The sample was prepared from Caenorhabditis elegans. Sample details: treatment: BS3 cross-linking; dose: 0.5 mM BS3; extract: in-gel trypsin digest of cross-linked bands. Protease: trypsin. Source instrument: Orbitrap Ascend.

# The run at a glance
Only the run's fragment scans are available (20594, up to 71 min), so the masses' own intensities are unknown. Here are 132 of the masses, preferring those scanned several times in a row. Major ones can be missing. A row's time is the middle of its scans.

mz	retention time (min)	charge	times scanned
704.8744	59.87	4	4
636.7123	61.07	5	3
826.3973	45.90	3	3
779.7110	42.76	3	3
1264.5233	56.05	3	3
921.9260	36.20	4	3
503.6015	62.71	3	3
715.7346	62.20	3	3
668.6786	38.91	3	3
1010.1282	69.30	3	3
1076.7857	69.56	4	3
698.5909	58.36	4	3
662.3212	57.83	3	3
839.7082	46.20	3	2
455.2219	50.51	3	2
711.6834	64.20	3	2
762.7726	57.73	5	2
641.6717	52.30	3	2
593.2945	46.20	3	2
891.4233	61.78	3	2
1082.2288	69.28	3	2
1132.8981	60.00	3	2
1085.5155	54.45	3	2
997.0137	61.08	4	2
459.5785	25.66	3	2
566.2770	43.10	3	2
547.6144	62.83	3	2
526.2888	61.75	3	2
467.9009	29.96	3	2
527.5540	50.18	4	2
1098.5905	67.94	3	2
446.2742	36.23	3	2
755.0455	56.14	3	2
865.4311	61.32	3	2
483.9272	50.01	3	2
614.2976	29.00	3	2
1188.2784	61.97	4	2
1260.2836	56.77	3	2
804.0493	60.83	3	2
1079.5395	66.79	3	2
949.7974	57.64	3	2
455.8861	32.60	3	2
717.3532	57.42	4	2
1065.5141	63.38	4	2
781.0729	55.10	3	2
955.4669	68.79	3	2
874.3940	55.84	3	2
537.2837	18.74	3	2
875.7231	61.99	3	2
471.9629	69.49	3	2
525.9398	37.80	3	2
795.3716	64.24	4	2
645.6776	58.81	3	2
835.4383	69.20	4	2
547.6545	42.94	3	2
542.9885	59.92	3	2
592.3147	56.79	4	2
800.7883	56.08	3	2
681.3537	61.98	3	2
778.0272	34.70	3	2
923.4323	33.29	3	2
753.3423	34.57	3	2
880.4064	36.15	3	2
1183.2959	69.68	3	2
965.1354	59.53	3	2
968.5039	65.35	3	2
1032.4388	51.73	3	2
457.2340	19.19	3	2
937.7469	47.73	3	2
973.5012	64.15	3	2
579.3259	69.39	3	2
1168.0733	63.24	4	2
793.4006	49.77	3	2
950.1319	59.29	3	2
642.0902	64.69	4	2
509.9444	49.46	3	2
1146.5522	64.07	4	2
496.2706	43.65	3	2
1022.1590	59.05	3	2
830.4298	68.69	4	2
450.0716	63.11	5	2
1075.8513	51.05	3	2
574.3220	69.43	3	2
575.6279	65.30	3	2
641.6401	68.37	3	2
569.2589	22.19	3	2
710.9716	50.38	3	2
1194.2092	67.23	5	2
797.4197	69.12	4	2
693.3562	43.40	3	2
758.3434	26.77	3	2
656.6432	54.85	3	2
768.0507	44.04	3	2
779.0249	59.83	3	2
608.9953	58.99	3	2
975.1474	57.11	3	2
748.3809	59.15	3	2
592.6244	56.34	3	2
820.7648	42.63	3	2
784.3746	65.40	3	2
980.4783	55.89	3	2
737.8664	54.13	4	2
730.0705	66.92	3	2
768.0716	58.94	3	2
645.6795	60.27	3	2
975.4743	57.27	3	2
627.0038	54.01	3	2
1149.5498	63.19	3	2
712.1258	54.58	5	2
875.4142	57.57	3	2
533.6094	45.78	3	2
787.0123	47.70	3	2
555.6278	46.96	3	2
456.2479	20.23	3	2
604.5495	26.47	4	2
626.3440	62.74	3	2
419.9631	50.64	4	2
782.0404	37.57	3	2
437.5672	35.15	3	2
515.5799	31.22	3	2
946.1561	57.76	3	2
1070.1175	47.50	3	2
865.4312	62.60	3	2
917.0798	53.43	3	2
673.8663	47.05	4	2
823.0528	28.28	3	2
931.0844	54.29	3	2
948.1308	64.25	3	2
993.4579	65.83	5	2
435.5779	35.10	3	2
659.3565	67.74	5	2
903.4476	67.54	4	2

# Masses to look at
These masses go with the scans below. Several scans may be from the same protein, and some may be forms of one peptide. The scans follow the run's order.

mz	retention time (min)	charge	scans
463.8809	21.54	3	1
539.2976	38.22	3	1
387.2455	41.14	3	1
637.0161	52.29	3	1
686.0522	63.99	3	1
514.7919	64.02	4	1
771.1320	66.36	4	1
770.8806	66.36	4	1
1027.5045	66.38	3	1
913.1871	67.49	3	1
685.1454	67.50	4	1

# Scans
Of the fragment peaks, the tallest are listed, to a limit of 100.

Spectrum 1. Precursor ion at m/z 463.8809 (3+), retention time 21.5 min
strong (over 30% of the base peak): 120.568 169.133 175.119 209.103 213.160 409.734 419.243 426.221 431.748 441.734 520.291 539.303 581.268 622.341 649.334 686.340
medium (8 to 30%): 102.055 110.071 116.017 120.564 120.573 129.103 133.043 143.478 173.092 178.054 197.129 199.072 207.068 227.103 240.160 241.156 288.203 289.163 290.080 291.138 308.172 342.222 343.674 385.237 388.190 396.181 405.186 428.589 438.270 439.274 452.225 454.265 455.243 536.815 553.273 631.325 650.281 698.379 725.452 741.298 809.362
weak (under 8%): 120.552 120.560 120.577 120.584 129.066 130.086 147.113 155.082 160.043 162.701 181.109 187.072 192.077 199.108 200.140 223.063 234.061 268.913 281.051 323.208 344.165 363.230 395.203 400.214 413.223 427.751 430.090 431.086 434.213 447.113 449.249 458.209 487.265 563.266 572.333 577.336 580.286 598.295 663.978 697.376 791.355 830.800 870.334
Match: AHVSGEC(+57.02)ETMLR
How sure: 0.99
What each peak is:
* 520.291 = y4
* 581.268 = b6
* 649.334 = y5
* 209.103 = b2
* 175.119 = y1
* 419.243 = y3
* 308.172 = b3
* 288.203 = y2
* 631.325 = y5-H2O
* 102.055 = imm(E)
* 452.225 = b5
* 291.138 = b6^2
* 133.043 = imm(C(cam))
* 741.298 = b7
* 553.273 = a6
* 110.071 = imm(H)
* 405.186 = y6^2
* 809.362 = y6
* 396.181 = y6-H2O^2
* 181.109 = a2
* 434.213 = b5-H2O
* 870.334 = b8
* 395.203 = b4
* 458.209 = precursor-NH3^3
* 791.355 = y6-H2O

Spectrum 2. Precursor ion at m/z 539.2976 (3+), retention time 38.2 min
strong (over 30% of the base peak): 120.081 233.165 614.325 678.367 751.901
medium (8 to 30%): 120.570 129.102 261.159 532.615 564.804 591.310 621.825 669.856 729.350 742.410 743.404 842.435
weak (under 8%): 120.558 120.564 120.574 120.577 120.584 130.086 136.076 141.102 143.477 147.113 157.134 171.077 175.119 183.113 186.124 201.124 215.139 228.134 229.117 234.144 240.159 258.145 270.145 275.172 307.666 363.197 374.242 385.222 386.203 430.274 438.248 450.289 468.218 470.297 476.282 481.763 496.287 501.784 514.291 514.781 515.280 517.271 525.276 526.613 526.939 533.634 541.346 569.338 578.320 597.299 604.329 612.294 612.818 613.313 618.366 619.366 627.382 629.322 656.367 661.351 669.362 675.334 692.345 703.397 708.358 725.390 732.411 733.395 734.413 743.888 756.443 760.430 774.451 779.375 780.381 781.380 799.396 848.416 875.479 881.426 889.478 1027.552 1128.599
Match: LFLNTK(+57.02)IDPNQQK
How sure: 0.90
What each peak is:
* 678.367 = y11^2
* 233.165 = a2
* 614.325 = y5
* 120.081 = imm(F)
* 751.901 = y12^2
* 621.825 = y10^2
* 261.159 = b2
* 842.435 = y7
* 729.350 = y6
* 564.804 = y9^2
* 129.102 = y1-H2O
* 669.856 = y11-NH3^2
* 597.299 = y5-NH3
* 147.113 = y1
* 669.362 = y11-H2O^2
* 1027.552 = y8
* 774.451 = b6
* 374.242 = b3
* 613.313 = y10-NH3^2
* 258.145 = y2-NH3
* 130.086 = y1-NH3
* 228.134 = internal LN
* 1128.599 = y9
* 386.203 = y3-NH3
* 517.271 = y4
* 468.218 = internal PNQQ
* 307.666 = y5^2
* 515.280 = internal TK(+57.02)ID
* 275.172 = y2
* 612.818 = y10-H2O^2
* 201.124 = internal ID-CO
* 756.443 = b6-H2O
* 501.784 = b8^2
* 229.117 = internal ID
* 385.222 = y3-H2O

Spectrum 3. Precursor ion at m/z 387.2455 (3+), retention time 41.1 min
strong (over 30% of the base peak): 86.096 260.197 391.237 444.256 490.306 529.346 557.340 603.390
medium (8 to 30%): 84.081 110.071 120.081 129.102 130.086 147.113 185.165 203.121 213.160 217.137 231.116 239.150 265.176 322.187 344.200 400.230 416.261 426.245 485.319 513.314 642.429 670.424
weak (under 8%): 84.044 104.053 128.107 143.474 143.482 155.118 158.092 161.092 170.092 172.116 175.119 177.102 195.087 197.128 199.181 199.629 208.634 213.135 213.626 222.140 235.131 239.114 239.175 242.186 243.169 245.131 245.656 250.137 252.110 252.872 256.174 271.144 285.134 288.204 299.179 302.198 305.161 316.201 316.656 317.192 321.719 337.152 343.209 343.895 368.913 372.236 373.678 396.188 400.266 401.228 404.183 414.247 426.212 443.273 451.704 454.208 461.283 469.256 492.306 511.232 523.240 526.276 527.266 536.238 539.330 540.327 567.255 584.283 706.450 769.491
Match: VRSTIIVMLK
How sure: 0.99
What each peak is:
* 557.340 = b5
* 86.096 = imm(L/I)
* 444.256 = b4
* 490.306 = y4
* 529.346 = a5
* 603.390 = y5
* 391.237 = y3
* 260.197 = y2
* 147.113 = y1
* 120.081 = b2-NH3^2
* 670.424 = b6
* 129.102 = y1-H2O
* 416.261 = a4
* 203.121 = internal VM-CO
* 185.165 = internal IV-CO
* 130.086 = y1-NH3
* 84.081 = imm(K-NH3)
* 426.245 = b4-H2O
* 213.160 = internal IV
* 344.200 = internal IVM
* 231.116 = internal VM
* 217.137 = internal ML-CO
* 642.429 = a6
* 239.150 = b2-NH3
* 242.186 = y2-H2O
* 256.174 = b2
* 539.330 = b5-H2O
* 302.198 = y5^2
* 343.209 = b3
* 245.131 = internal ML
* 769.491 = b7
* 245.656 = y4^2
* 104.053 = imm(M)
* 213.626 = b4-H2O^2
* 243.169 = y2-NH3

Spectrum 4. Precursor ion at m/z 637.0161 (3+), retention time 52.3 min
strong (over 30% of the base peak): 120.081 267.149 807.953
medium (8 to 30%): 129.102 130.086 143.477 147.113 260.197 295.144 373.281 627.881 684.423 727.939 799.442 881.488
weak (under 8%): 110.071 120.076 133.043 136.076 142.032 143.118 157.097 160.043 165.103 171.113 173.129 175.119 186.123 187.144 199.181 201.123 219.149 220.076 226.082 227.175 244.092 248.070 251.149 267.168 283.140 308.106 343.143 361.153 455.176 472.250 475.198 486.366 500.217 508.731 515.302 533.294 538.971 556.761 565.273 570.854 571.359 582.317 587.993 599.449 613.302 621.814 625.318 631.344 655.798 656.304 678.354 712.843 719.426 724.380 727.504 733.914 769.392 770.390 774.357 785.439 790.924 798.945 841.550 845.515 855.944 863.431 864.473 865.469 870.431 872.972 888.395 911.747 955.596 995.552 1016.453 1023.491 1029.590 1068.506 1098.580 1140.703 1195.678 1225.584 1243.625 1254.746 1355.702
Match: FFC(+57.02)SINK(+57.02)NNQLLLIK
How sure: 0.90
What each peak is:
* 120.081 = imm(F)
* 807.953 = y13^2
* 267.149 = a2
* 727.939 = y12^2
* 799.442 = y13-NH3^2
* 881.488 = y14^2
* 295.144 = b2
* 147.113 = y1
* 627.881 = y10^2
* 260.197 = y2
* 684.423 = y11^2
* 373.281 = y3
* 130.086 = y1-NH3
* 129.102 = y1-H2O
* 955.596 = y8
* 133.043 = imm(C(cam))
* 599.449 = y5
* 455.176 = b3
* 486.366 = y4
* 841.550 = y7
* 719.426 = y12-NH3^2
* 727.504 = y6
* 308.106 = internal FC(+57.02)
* 343.143 = internal C(+57.02)SI-H2O
* 173.129 = internal SI-CO
* 1254.746 = y10
* 1140.703 = y9
* 631.344 = precursor-NH3^3
* 538.971 = y13^3
* 199.181 = internal LL-CO
* 248.070 = internal C(+57.02)S
* 872.972 = b14-H2O^2
* 798.945 = y13-H2O^2
* 227.175 = internal LL
* 361.153 = internal C(+57.02)SI
* 571.359 = y9^2 M+1
* 570.854 = y9^2
* 587.993 = y14^3
* 220.076 = internal C(+57.02)S-CO
* 655.798 = b10^2
* 475.198 = internal C(+57.02)SIN
* 187.144 = y3^2
* 201.123 = internal SI

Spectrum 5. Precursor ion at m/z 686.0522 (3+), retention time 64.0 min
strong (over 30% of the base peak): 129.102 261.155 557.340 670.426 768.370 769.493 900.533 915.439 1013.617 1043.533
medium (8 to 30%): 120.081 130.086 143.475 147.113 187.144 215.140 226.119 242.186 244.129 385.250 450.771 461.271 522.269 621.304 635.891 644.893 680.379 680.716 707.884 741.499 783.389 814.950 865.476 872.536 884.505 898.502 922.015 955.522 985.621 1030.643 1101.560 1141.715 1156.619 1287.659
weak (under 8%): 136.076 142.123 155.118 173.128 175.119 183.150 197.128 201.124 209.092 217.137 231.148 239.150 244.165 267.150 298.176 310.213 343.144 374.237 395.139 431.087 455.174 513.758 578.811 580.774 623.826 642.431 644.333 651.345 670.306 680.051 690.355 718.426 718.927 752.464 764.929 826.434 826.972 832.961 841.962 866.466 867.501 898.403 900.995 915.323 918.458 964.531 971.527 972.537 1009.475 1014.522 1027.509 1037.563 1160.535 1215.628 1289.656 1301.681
Against scan 3, this peptide measures about 896.42 Da heavier. Shared peaks include that scan's b5, b6, b7 and y1. Moved by the same mass: scan 3's y2 to 1156.619 (y9 here), y3 to 1287.659 (y10 here).
Match: VRSTIIVMLKFFC(+57.02)SINK
How sure: 0.99
What each peak is:
* 915.439 = y7
* 769.493 = b7
* 129.102 = y1-H2O
* 1013.617 = b9
* 900.533 = b8
* 670.426 = b6
* 1043.533 = y8
* 768.370 = y6
* 261.155 = y2
* 557.340 = b5
* 644.893 = b11^2
* 985.621 = a9
* 120.081 = b2-NH3^2
* 621.304 = y5
* 1156.619 = y9
* 680.716 = precursor-NH3^3 M+1
* 147.113 = y1
* 187.144 = internal TI-CO
* 1141.715 = b10
* 872.536 = a8
* 1287.659 = y10
* 522.269 = y8^2
* 741.499 = a7
* 955.522 = b16^2
* 130.086 = y1-NH3
* 680.379 = precursor-NH3^3
* 215.140 = internal TI
* 242.186 = internal LK
* 461.271 = y4
* 898.502 = b15^2
* 635.891 = b11-H2O^2
* 385.250 = b7^2
* 244.129 = y2-NH3
* 450.771 = b8^2
* 578.811 = y9^2
* 644.333 = y10^2
* 173.128 = internal SI-CO
* 455.174 = internal FFC(+57.02)
* 642.431 = a6
* 201.124 = internal SI
* 841.962 = b14^2
* 752.464 = b7-NH3
* 513.758 = y8-NH3^2
* 395.139 = internal FC(+57.02)S
* 832.961 = b14-H2O^2
* 718.927 = b12^2 M+1
* 680.051 = precursor-H2O^3
* 239.150 = b2-NH3
* 197.128 = internal TI-H2O
* 718.426 = b12^2
* 374.237 = y3
* 900.995 = y15^2

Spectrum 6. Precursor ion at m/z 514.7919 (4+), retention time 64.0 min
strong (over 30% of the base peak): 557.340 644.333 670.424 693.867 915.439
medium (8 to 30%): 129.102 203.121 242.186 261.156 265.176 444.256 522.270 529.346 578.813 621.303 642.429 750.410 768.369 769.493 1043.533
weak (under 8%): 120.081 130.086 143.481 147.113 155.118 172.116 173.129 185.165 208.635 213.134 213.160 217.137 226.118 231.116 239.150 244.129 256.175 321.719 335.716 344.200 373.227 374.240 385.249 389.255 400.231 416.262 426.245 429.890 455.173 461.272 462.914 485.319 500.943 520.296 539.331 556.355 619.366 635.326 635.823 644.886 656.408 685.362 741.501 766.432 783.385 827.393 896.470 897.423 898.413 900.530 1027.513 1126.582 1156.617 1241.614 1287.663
The same neutral mass as scan 5, in a different charge state and at about the same time. Shared peaks include scan 5's y6, y7, y8, y8^2, y9, y9^2, y10 and y10^2.
Match: VRSTIIVMLKFFC(+57.02)SINK
How sure: 0.99
What each peak is:
* 557.340 = b5
* 693.867 = y11^2
* 670.424 = b6
* 644.333 = y10^2
* 915.439 = y7
* 129.102 = y1-H2O
* 578.813 = y9^2
* 444.256 = b4
* 529.346 = a5
* 522.270 = y8^2
* 768.369 = y6
* 1043.533 = y8
* 769.493 = b7
* 750.410 = y12^2
* 203.121 = internal VM-CO
* 642.429 = a6
* 261.156 = y2
* 621.303 = y5
* 242.186 = internal LK
* 185.165 = internal IV-CO
* 461.272 = y4
* 1156.617 = y9
* 231.116 = internal VM
* 147.113 = y1
* 213.160 = internal IV
* 426.245 = b4-H2O
* 520.296 = internal MLKF
* 462.914 = y11^3
* 120.081 = b2-NH3^2
* 344.200 = internal IVM
* 539.331 = b5-H2O
* 416.262 = a4
* 374.240 = y3
* 244.129 = y2-NH3
* 335.716 = b6^2
* 741.501 = a7
* 130.086 = y1-NH3
* 239.150 = b2-NH3
* 256.175 = b2
* 385.249 = b7^2
* 898.413 = y7-NH3
* 1287.663 = y10
* 900.530 = b8
* 429.890 = y10^3
* 373.227 = internal MLK
* 897.423 = y7-H2O
* 635.823 = y10-NH3^2
* 635.326 = y10-H2O^2
* 455.173 = internal FFC(+57.02)
* 389.255 = internal LKF

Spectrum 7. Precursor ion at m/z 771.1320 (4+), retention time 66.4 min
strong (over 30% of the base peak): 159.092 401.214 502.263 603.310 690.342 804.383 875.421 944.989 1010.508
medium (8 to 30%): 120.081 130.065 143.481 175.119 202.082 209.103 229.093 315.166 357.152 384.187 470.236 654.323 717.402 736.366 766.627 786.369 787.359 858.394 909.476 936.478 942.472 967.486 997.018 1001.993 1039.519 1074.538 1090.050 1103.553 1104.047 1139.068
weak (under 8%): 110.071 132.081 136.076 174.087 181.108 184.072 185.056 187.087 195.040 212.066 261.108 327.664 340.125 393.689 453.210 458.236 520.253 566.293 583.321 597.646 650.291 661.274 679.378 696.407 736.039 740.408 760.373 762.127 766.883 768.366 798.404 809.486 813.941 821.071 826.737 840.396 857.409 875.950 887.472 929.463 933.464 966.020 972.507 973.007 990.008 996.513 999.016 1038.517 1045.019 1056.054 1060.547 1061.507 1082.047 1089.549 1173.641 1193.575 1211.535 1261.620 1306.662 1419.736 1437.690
Match: NNQLLLIK(+42.05)SFHNFFDM(+15.99)WANSTTPER
How sure: 0.70
Next best: other - 0.30
What each peak is:
* 159.092 = imm(W)
* 804.383 = y7
* 603.310 = y5
* 690.342 = y6
* 875.421 = y8
* 401.214 = y3
* 502.263 = y4
* 858.394 = y8-NH3
* 202.082 = internal NS
* 787.359 = y7-NH3
* 357.152 = b3
* 470.236 = b4
* 1104.047 = b17^2
* 175.119 = y1
* 786.369 = y7-H2O
* 120.081 = imm(F)
* 736.366 = b17^3
* 766.627 = precursor-H2O^4
* 229.093 = b2
* 384.187 = y3-NH3
* 1061.507 = y9
* 583.321 = b5
* 1306.662 = y21^2
* 857.409 = y8-H2O
* 679.378 = b6-NH3
* 393.689 = y7-H2O^2
* 696.407 = b6
* 174.087 = internal NS-CO
* 212.066 = b2-NH3
* 566.293 = b5-NH3
* 340.125 = b3-NH3
* 1193.575 = y19^2
* 184.072 = internal NS-H2O
* 453.210 = b4-NH3
* 766.883 = precursor-NH3^4
* 809.486 = b7
* 110.071 = imm(H)

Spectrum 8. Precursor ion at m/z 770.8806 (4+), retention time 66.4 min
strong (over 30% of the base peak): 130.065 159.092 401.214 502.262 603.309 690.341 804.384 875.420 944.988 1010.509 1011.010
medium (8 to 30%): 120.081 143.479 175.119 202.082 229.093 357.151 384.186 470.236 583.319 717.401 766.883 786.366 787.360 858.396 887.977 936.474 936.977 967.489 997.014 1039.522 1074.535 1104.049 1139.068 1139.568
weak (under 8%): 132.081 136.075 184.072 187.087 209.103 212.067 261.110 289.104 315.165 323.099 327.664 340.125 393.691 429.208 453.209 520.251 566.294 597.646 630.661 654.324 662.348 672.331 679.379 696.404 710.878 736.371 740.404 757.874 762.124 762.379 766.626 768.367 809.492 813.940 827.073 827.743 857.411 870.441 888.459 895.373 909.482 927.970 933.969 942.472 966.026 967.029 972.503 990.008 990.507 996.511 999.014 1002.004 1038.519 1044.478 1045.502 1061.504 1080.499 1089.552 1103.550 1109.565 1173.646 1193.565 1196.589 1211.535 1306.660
Match: NNQLLLIK(+57.02)SFHNFFDMWANSTTPER
How sure: 0.35
Next best: NNQLLLIKSFH(+57.02)NFFDMWANSTTPER - 0.35; other - 0.30
Localization is not certain.
What each peak is (first sequence):
* 159.092 = imm(W)
* 804.384 = y7
* 944.988 = b15^2
* 1011.010 = b16^2 M+1
* 603.309 = y5
* 690.341 = y6
* 875.420 = y8
* 1010.509 = b16^2
* 502.262 = y4
* 401.214 = y3
* 202.082 = internal NS
* 858.396 = y8-NH3
* 787.360 = y7-NH3
* 1139.568 = b18^2 M+1
* 357.151 = b3
* 175.119 = y1
* 936.977 = b15-NH3^2 M+1
* 1104.049 = b17^2 M+1
* 1139.068 = b18^2
* 470.236 = b4
* 766.883 = precursor-NH3^4 M+1
* 229.093 = b2
* 936.474 = b15-NH3^2
* 120.081 = imm(F)
* 583.319 = b5
* 384.186 = y3-NH3
* 766.626 = precursor-NH3^4
* 1103.550 = b17^2
* 1002.004 = b16-NH3^2
* 857.411 = y8-H2O
* 813.940 = b13^2
* 679.379 = b6-NH3
* 393.691 = y7-H2O^2
* 696.404 = b6
* 340.125 = b3-NH3
* 1061.504 = y9
* 212.067 = b2-NH3
* 184.072 = internal NS-H2O
* 740.404 = b12^2
* 809.492 = b7
* 1044.478 = y9-NH3
* 566.294 = b5-NH3
* 429.208 = y8-H2O^2
* 672.331 = y6-H2O
* 453.209 = b4-NH3

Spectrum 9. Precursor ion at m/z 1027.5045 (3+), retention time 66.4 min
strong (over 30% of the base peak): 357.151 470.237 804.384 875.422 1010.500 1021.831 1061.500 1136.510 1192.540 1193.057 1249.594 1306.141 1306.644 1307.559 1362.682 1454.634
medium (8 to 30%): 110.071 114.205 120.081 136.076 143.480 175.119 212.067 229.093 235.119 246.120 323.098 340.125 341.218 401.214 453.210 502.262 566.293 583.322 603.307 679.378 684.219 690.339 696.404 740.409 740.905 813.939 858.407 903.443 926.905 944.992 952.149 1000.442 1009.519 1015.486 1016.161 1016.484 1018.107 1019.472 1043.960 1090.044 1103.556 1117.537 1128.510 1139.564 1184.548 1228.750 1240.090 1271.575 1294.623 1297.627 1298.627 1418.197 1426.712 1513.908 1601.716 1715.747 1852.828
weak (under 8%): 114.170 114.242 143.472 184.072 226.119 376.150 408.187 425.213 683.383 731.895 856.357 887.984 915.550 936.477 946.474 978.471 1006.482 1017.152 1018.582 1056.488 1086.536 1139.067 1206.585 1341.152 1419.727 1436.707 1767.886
Match: NNQLLLIK(+57.02)SFHNFFDMWANSTTPER
How sure: 0.90
What each peak is:
* 1306.644 = y21^2 M+1
* 1010.500 = b16^2
* 875.422 = y8
* 1061.500 = y9
* 357.151 = b3
* 1249.594 = y20^2
* 1193.057 = y19^2
* 1306.141 = y21^2
* 470.237 = b4
* 1192.540 = y10
* 1307.559 = y11
* 1136.510 = y18^2
* 1021.831 = precursor-NH3^3
* 804.384 = y7
* 1362.682 = y22^2
* 1454.634 = y12
* 401.214 = y3
* 1715.747 = y14
* 690.339 = y6
* 1601.716 = y13
* 175.119 = y1
* 944.992 = b15^2
* 120.081 = imm(F)
* 229.093 = b2
* 453.210 = b4-NH3
* 340.125 = b3-NH3
* 583.322 = b5
* 1139.564 = b18^2 M+1
* 1043.960 = y17^2
* 1184.548 = y19-NH3^2
* 212.067 = b2-NH3
* 679.378 = b6-NH3
* 603.307 = y5
* 696.404 = b6
* 740.905 = b12^2 M+1
* 813.939 = b13^2
* 566.293 = b5-NH3
* 1418.197 = y23-NH3^2
* 1426.712 = y23^2
* 110.071 = imm(H)
* 740.409 = b12^2
* 1297.627 = y21-NH3^2
* 502.262 = y4
* 1000.442 = y16^2
* 1103.556 = b17^2
* 926.905 = y15^2
* 683.383 = b11^2
* 731.895 = b12-NH3^2
* 1139.067 = b18^2
* 936.477 = b15-NH3^2

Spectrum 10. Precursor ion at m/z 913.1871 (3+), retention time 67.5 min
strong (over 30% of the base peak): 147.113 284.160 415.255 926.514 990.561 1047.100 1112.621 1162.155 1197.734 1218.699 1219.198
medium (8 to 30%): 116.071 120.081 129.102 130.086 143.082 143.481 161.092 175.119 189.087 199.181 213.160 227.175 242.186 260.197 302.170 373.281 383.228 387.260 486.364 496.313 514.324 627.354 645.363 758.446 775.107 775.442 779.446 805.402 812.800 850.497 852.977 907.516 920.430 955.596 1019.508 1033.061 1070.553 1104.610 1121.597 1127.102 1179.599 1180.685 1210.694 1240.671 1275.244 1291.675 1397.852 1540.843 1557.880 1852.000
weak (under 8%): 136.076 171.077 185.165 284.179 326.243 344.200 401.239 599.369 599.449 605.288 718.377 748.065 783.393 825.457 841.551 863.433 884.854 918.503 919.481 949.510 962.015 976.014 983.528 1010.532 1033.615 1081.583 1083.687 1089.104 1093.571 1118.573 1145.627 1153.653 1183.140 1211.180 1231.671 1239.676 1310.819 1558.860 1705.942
Against scan 4, the neutral mass is about 828.51 Da heavier. Recurring here: that scan's y1, y2, y3, y4, y5, y7 and y8.
Match: STIIVMLKFFC(+57.02)SINKNNQLLLIK
How sure: 0.99
What each peak is:
* 284.160 = b3-H2O
* 1162.155 = y19^2
* 1112.621 = y18^2
* 1219.198 = y20^2 M+1
* 415.255 = b4
* 990.561 = y16^2
* 1047.100 = y17^2
* 926.514 = y15^2
* 1197.734 = y10
* 1218.699 = y20^2
* 147.113 = y1
* 302.170 = b3
* 907.516 = precursor-NH3^3
* 129.102 = y1-H2O
* 850.497 = y21^3
* 955.596 = y8
* 514.324 = b5
* 189.087 = b2
* 373.281 = y3
* 260.197 = y2
* 812.800 = y20^3
* 199.181 = internal II-CO
* 120.081 = imm(F)
* 645.363 = b6
* 130.086 = y1-NH3
* 1275.244 = y21^2
* 486.364 = y4
* 1180.685 = b10
* 852.977 = y14^2
* 1557.880 = y13
* 387.260 = a4
* 496.313 = b5-H2O
* 242.186 = y2-H2O
* 1540.843 = b13
* 758.446 = b7
* 627.354 = b6-H2O
* 1852.000 = y15
* 1397.852 = y12
* 213.160 = internal IV
* 227.175 = internal II
* 161.092 = a2
* 779.446 = y13^2
* 185.165 = internal IV-CO
* 344.200 = internal IVM
* 1033.615 = b9
* 1183.140 = b20^2
* 1083.687 = y9
* 841.551 = y7
* 1239.676 = b21^2
* 1153.653 = y19-NH3^2
* 599.369 = y10^2
* 171.077 = b2-H2O
* 1310.819 = y11
* 599.449 = y5
* 326.243 = internal IIV

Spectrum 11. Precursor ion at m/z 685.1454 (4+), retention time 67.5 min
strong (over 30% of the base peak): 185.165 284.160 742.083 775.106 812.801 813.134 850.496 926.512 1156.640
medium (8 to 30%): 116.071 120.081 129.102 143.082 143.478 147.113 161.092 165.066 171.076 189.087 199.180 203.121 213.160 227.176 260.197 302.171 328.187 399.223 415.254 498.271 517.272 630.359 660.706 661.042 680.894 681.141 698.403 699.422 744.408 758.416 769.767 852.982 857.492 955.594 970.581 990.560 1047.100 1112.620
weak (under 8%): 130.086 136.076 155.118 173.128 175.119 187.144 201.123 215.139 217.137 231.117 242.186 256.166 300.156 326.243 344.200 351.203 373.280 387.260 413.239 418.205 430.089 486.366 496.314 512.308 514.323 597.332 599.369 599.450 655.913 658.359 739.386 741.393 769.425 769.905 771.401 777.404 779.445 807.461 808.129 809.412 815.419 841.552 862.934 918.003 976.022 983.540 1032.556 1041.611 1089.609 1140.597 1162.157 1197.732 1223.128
The same neutral mass as scan 10, at another charge and at about the same time. The peaks in common include that scan's y14^2, y15^2, y16^2, y17^2, y18^2, y19^2, y20^3 and y21^3.
Match: STIIVMLKFFC(+57.02)SINKNNQLLLIK
How sure: 0.99
What each peak is:
* 813.134 = y20^3 M+1
* 775.106 = y19^3
* 284.160 = b3-H2O
* 812.801 = y20^3
* 185.165 = internal IV-CO
* 742.083 = y18^3
* 850.496 = y21^3
* 926.512 = y15^2
* 199.180 = internal II-CO
* 129.102 = y1-H2O
* 990.560 = y16^2
* 189.087 = b2
* 213.160 = internal IV
* 161.092 = a2
* 302.171 = b3
* 227.176 = internal II
* 147.113 = y1
* 661.042 = y16^3 M+1
* 698.403 = y17^3
* 852.982 = y14^2
* 955.594 = y8
* 415.254 = b4
* 1047.100 = y17^2
* 260.197 = y2
* 120.081 = imm(F)
* 699.422 = y12^2
* 1112.620 = y18^2
* 171.076 = b2-H2O
* 203.121 = internal VM-CO
* 660.706 = y16^3
* 344.200 = internal IVM
* 373.280 = y3
* 187.144 = y3^2
* 779.445 = y13^2
* 1197.732 = y10
* 918.003 = y15-NH3^2
* 130.086 = y1-NH3
* 242.186 = y2-H2O
* 486.366 = y4
* 231.117 = internal VM
* 173.128 = internal SI-CO
* 1162.157 = y19^2
* 387.260 = a4
* 841.552 = y7
* 514.323 = b5
* 599.369 = y10^2
* 201.123 = internal SI
* 599.450 = y5
* 496.314 = b5-H2O
* 326.243 = internal IIV
* 215.139 = internal TI
* 655.913 = y11^2

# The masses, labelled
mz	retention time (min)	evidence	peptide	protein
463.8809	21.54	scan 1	AHVSGEC(+57.02)ETMLR	capg-1
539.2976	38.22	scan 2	LFLNTK(+57.02)IDPNQQK	capg-1
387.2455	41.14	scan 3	VRSTIIVMLK	capg-1
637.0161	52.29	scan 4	FFC(+57.02)SINK(+57.02)NNQLLLIK	capg-1
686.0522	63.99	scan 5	VRSTIIVMLKFFC(+57.02)SINK	capg-1
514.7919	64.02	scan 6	VRSTIIVMLKFFC(+57.02)SINK	capg-1
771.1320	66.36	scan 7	NNQLLLIK(+42.05)SFHNFFDM(+15.99)WANSTTPER (uncertain)	capg-1, if the peptide is right
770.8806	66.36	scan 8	NNQLLLIK(+57.02)SFHNFFDMWANSTTPER (only a guess)	capg-1, if the peptide is right
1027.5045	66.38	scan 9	NNQLLLIK(+57.02)SFHNFFDMWANSTTPER	capg-1
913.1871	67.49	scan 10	STIIVMLKFFC(+57.02)SINKNNQLLLIK	capg-1
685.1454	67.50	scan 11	STIIVMLKFFC(+57.02)SINKNNQLLLIK	capg-1

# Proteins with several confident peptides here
- Scans 1, 2, 3, 4, 5, 6, 9, 10 and 11: 7 peptides of Condensin complex subunit capg-1 (capg-1, G5EFJ4). These scans cover residues 813-824, 832-844 and 868-909 of its 1153 residues. Scans 7 and 8 may belong here too.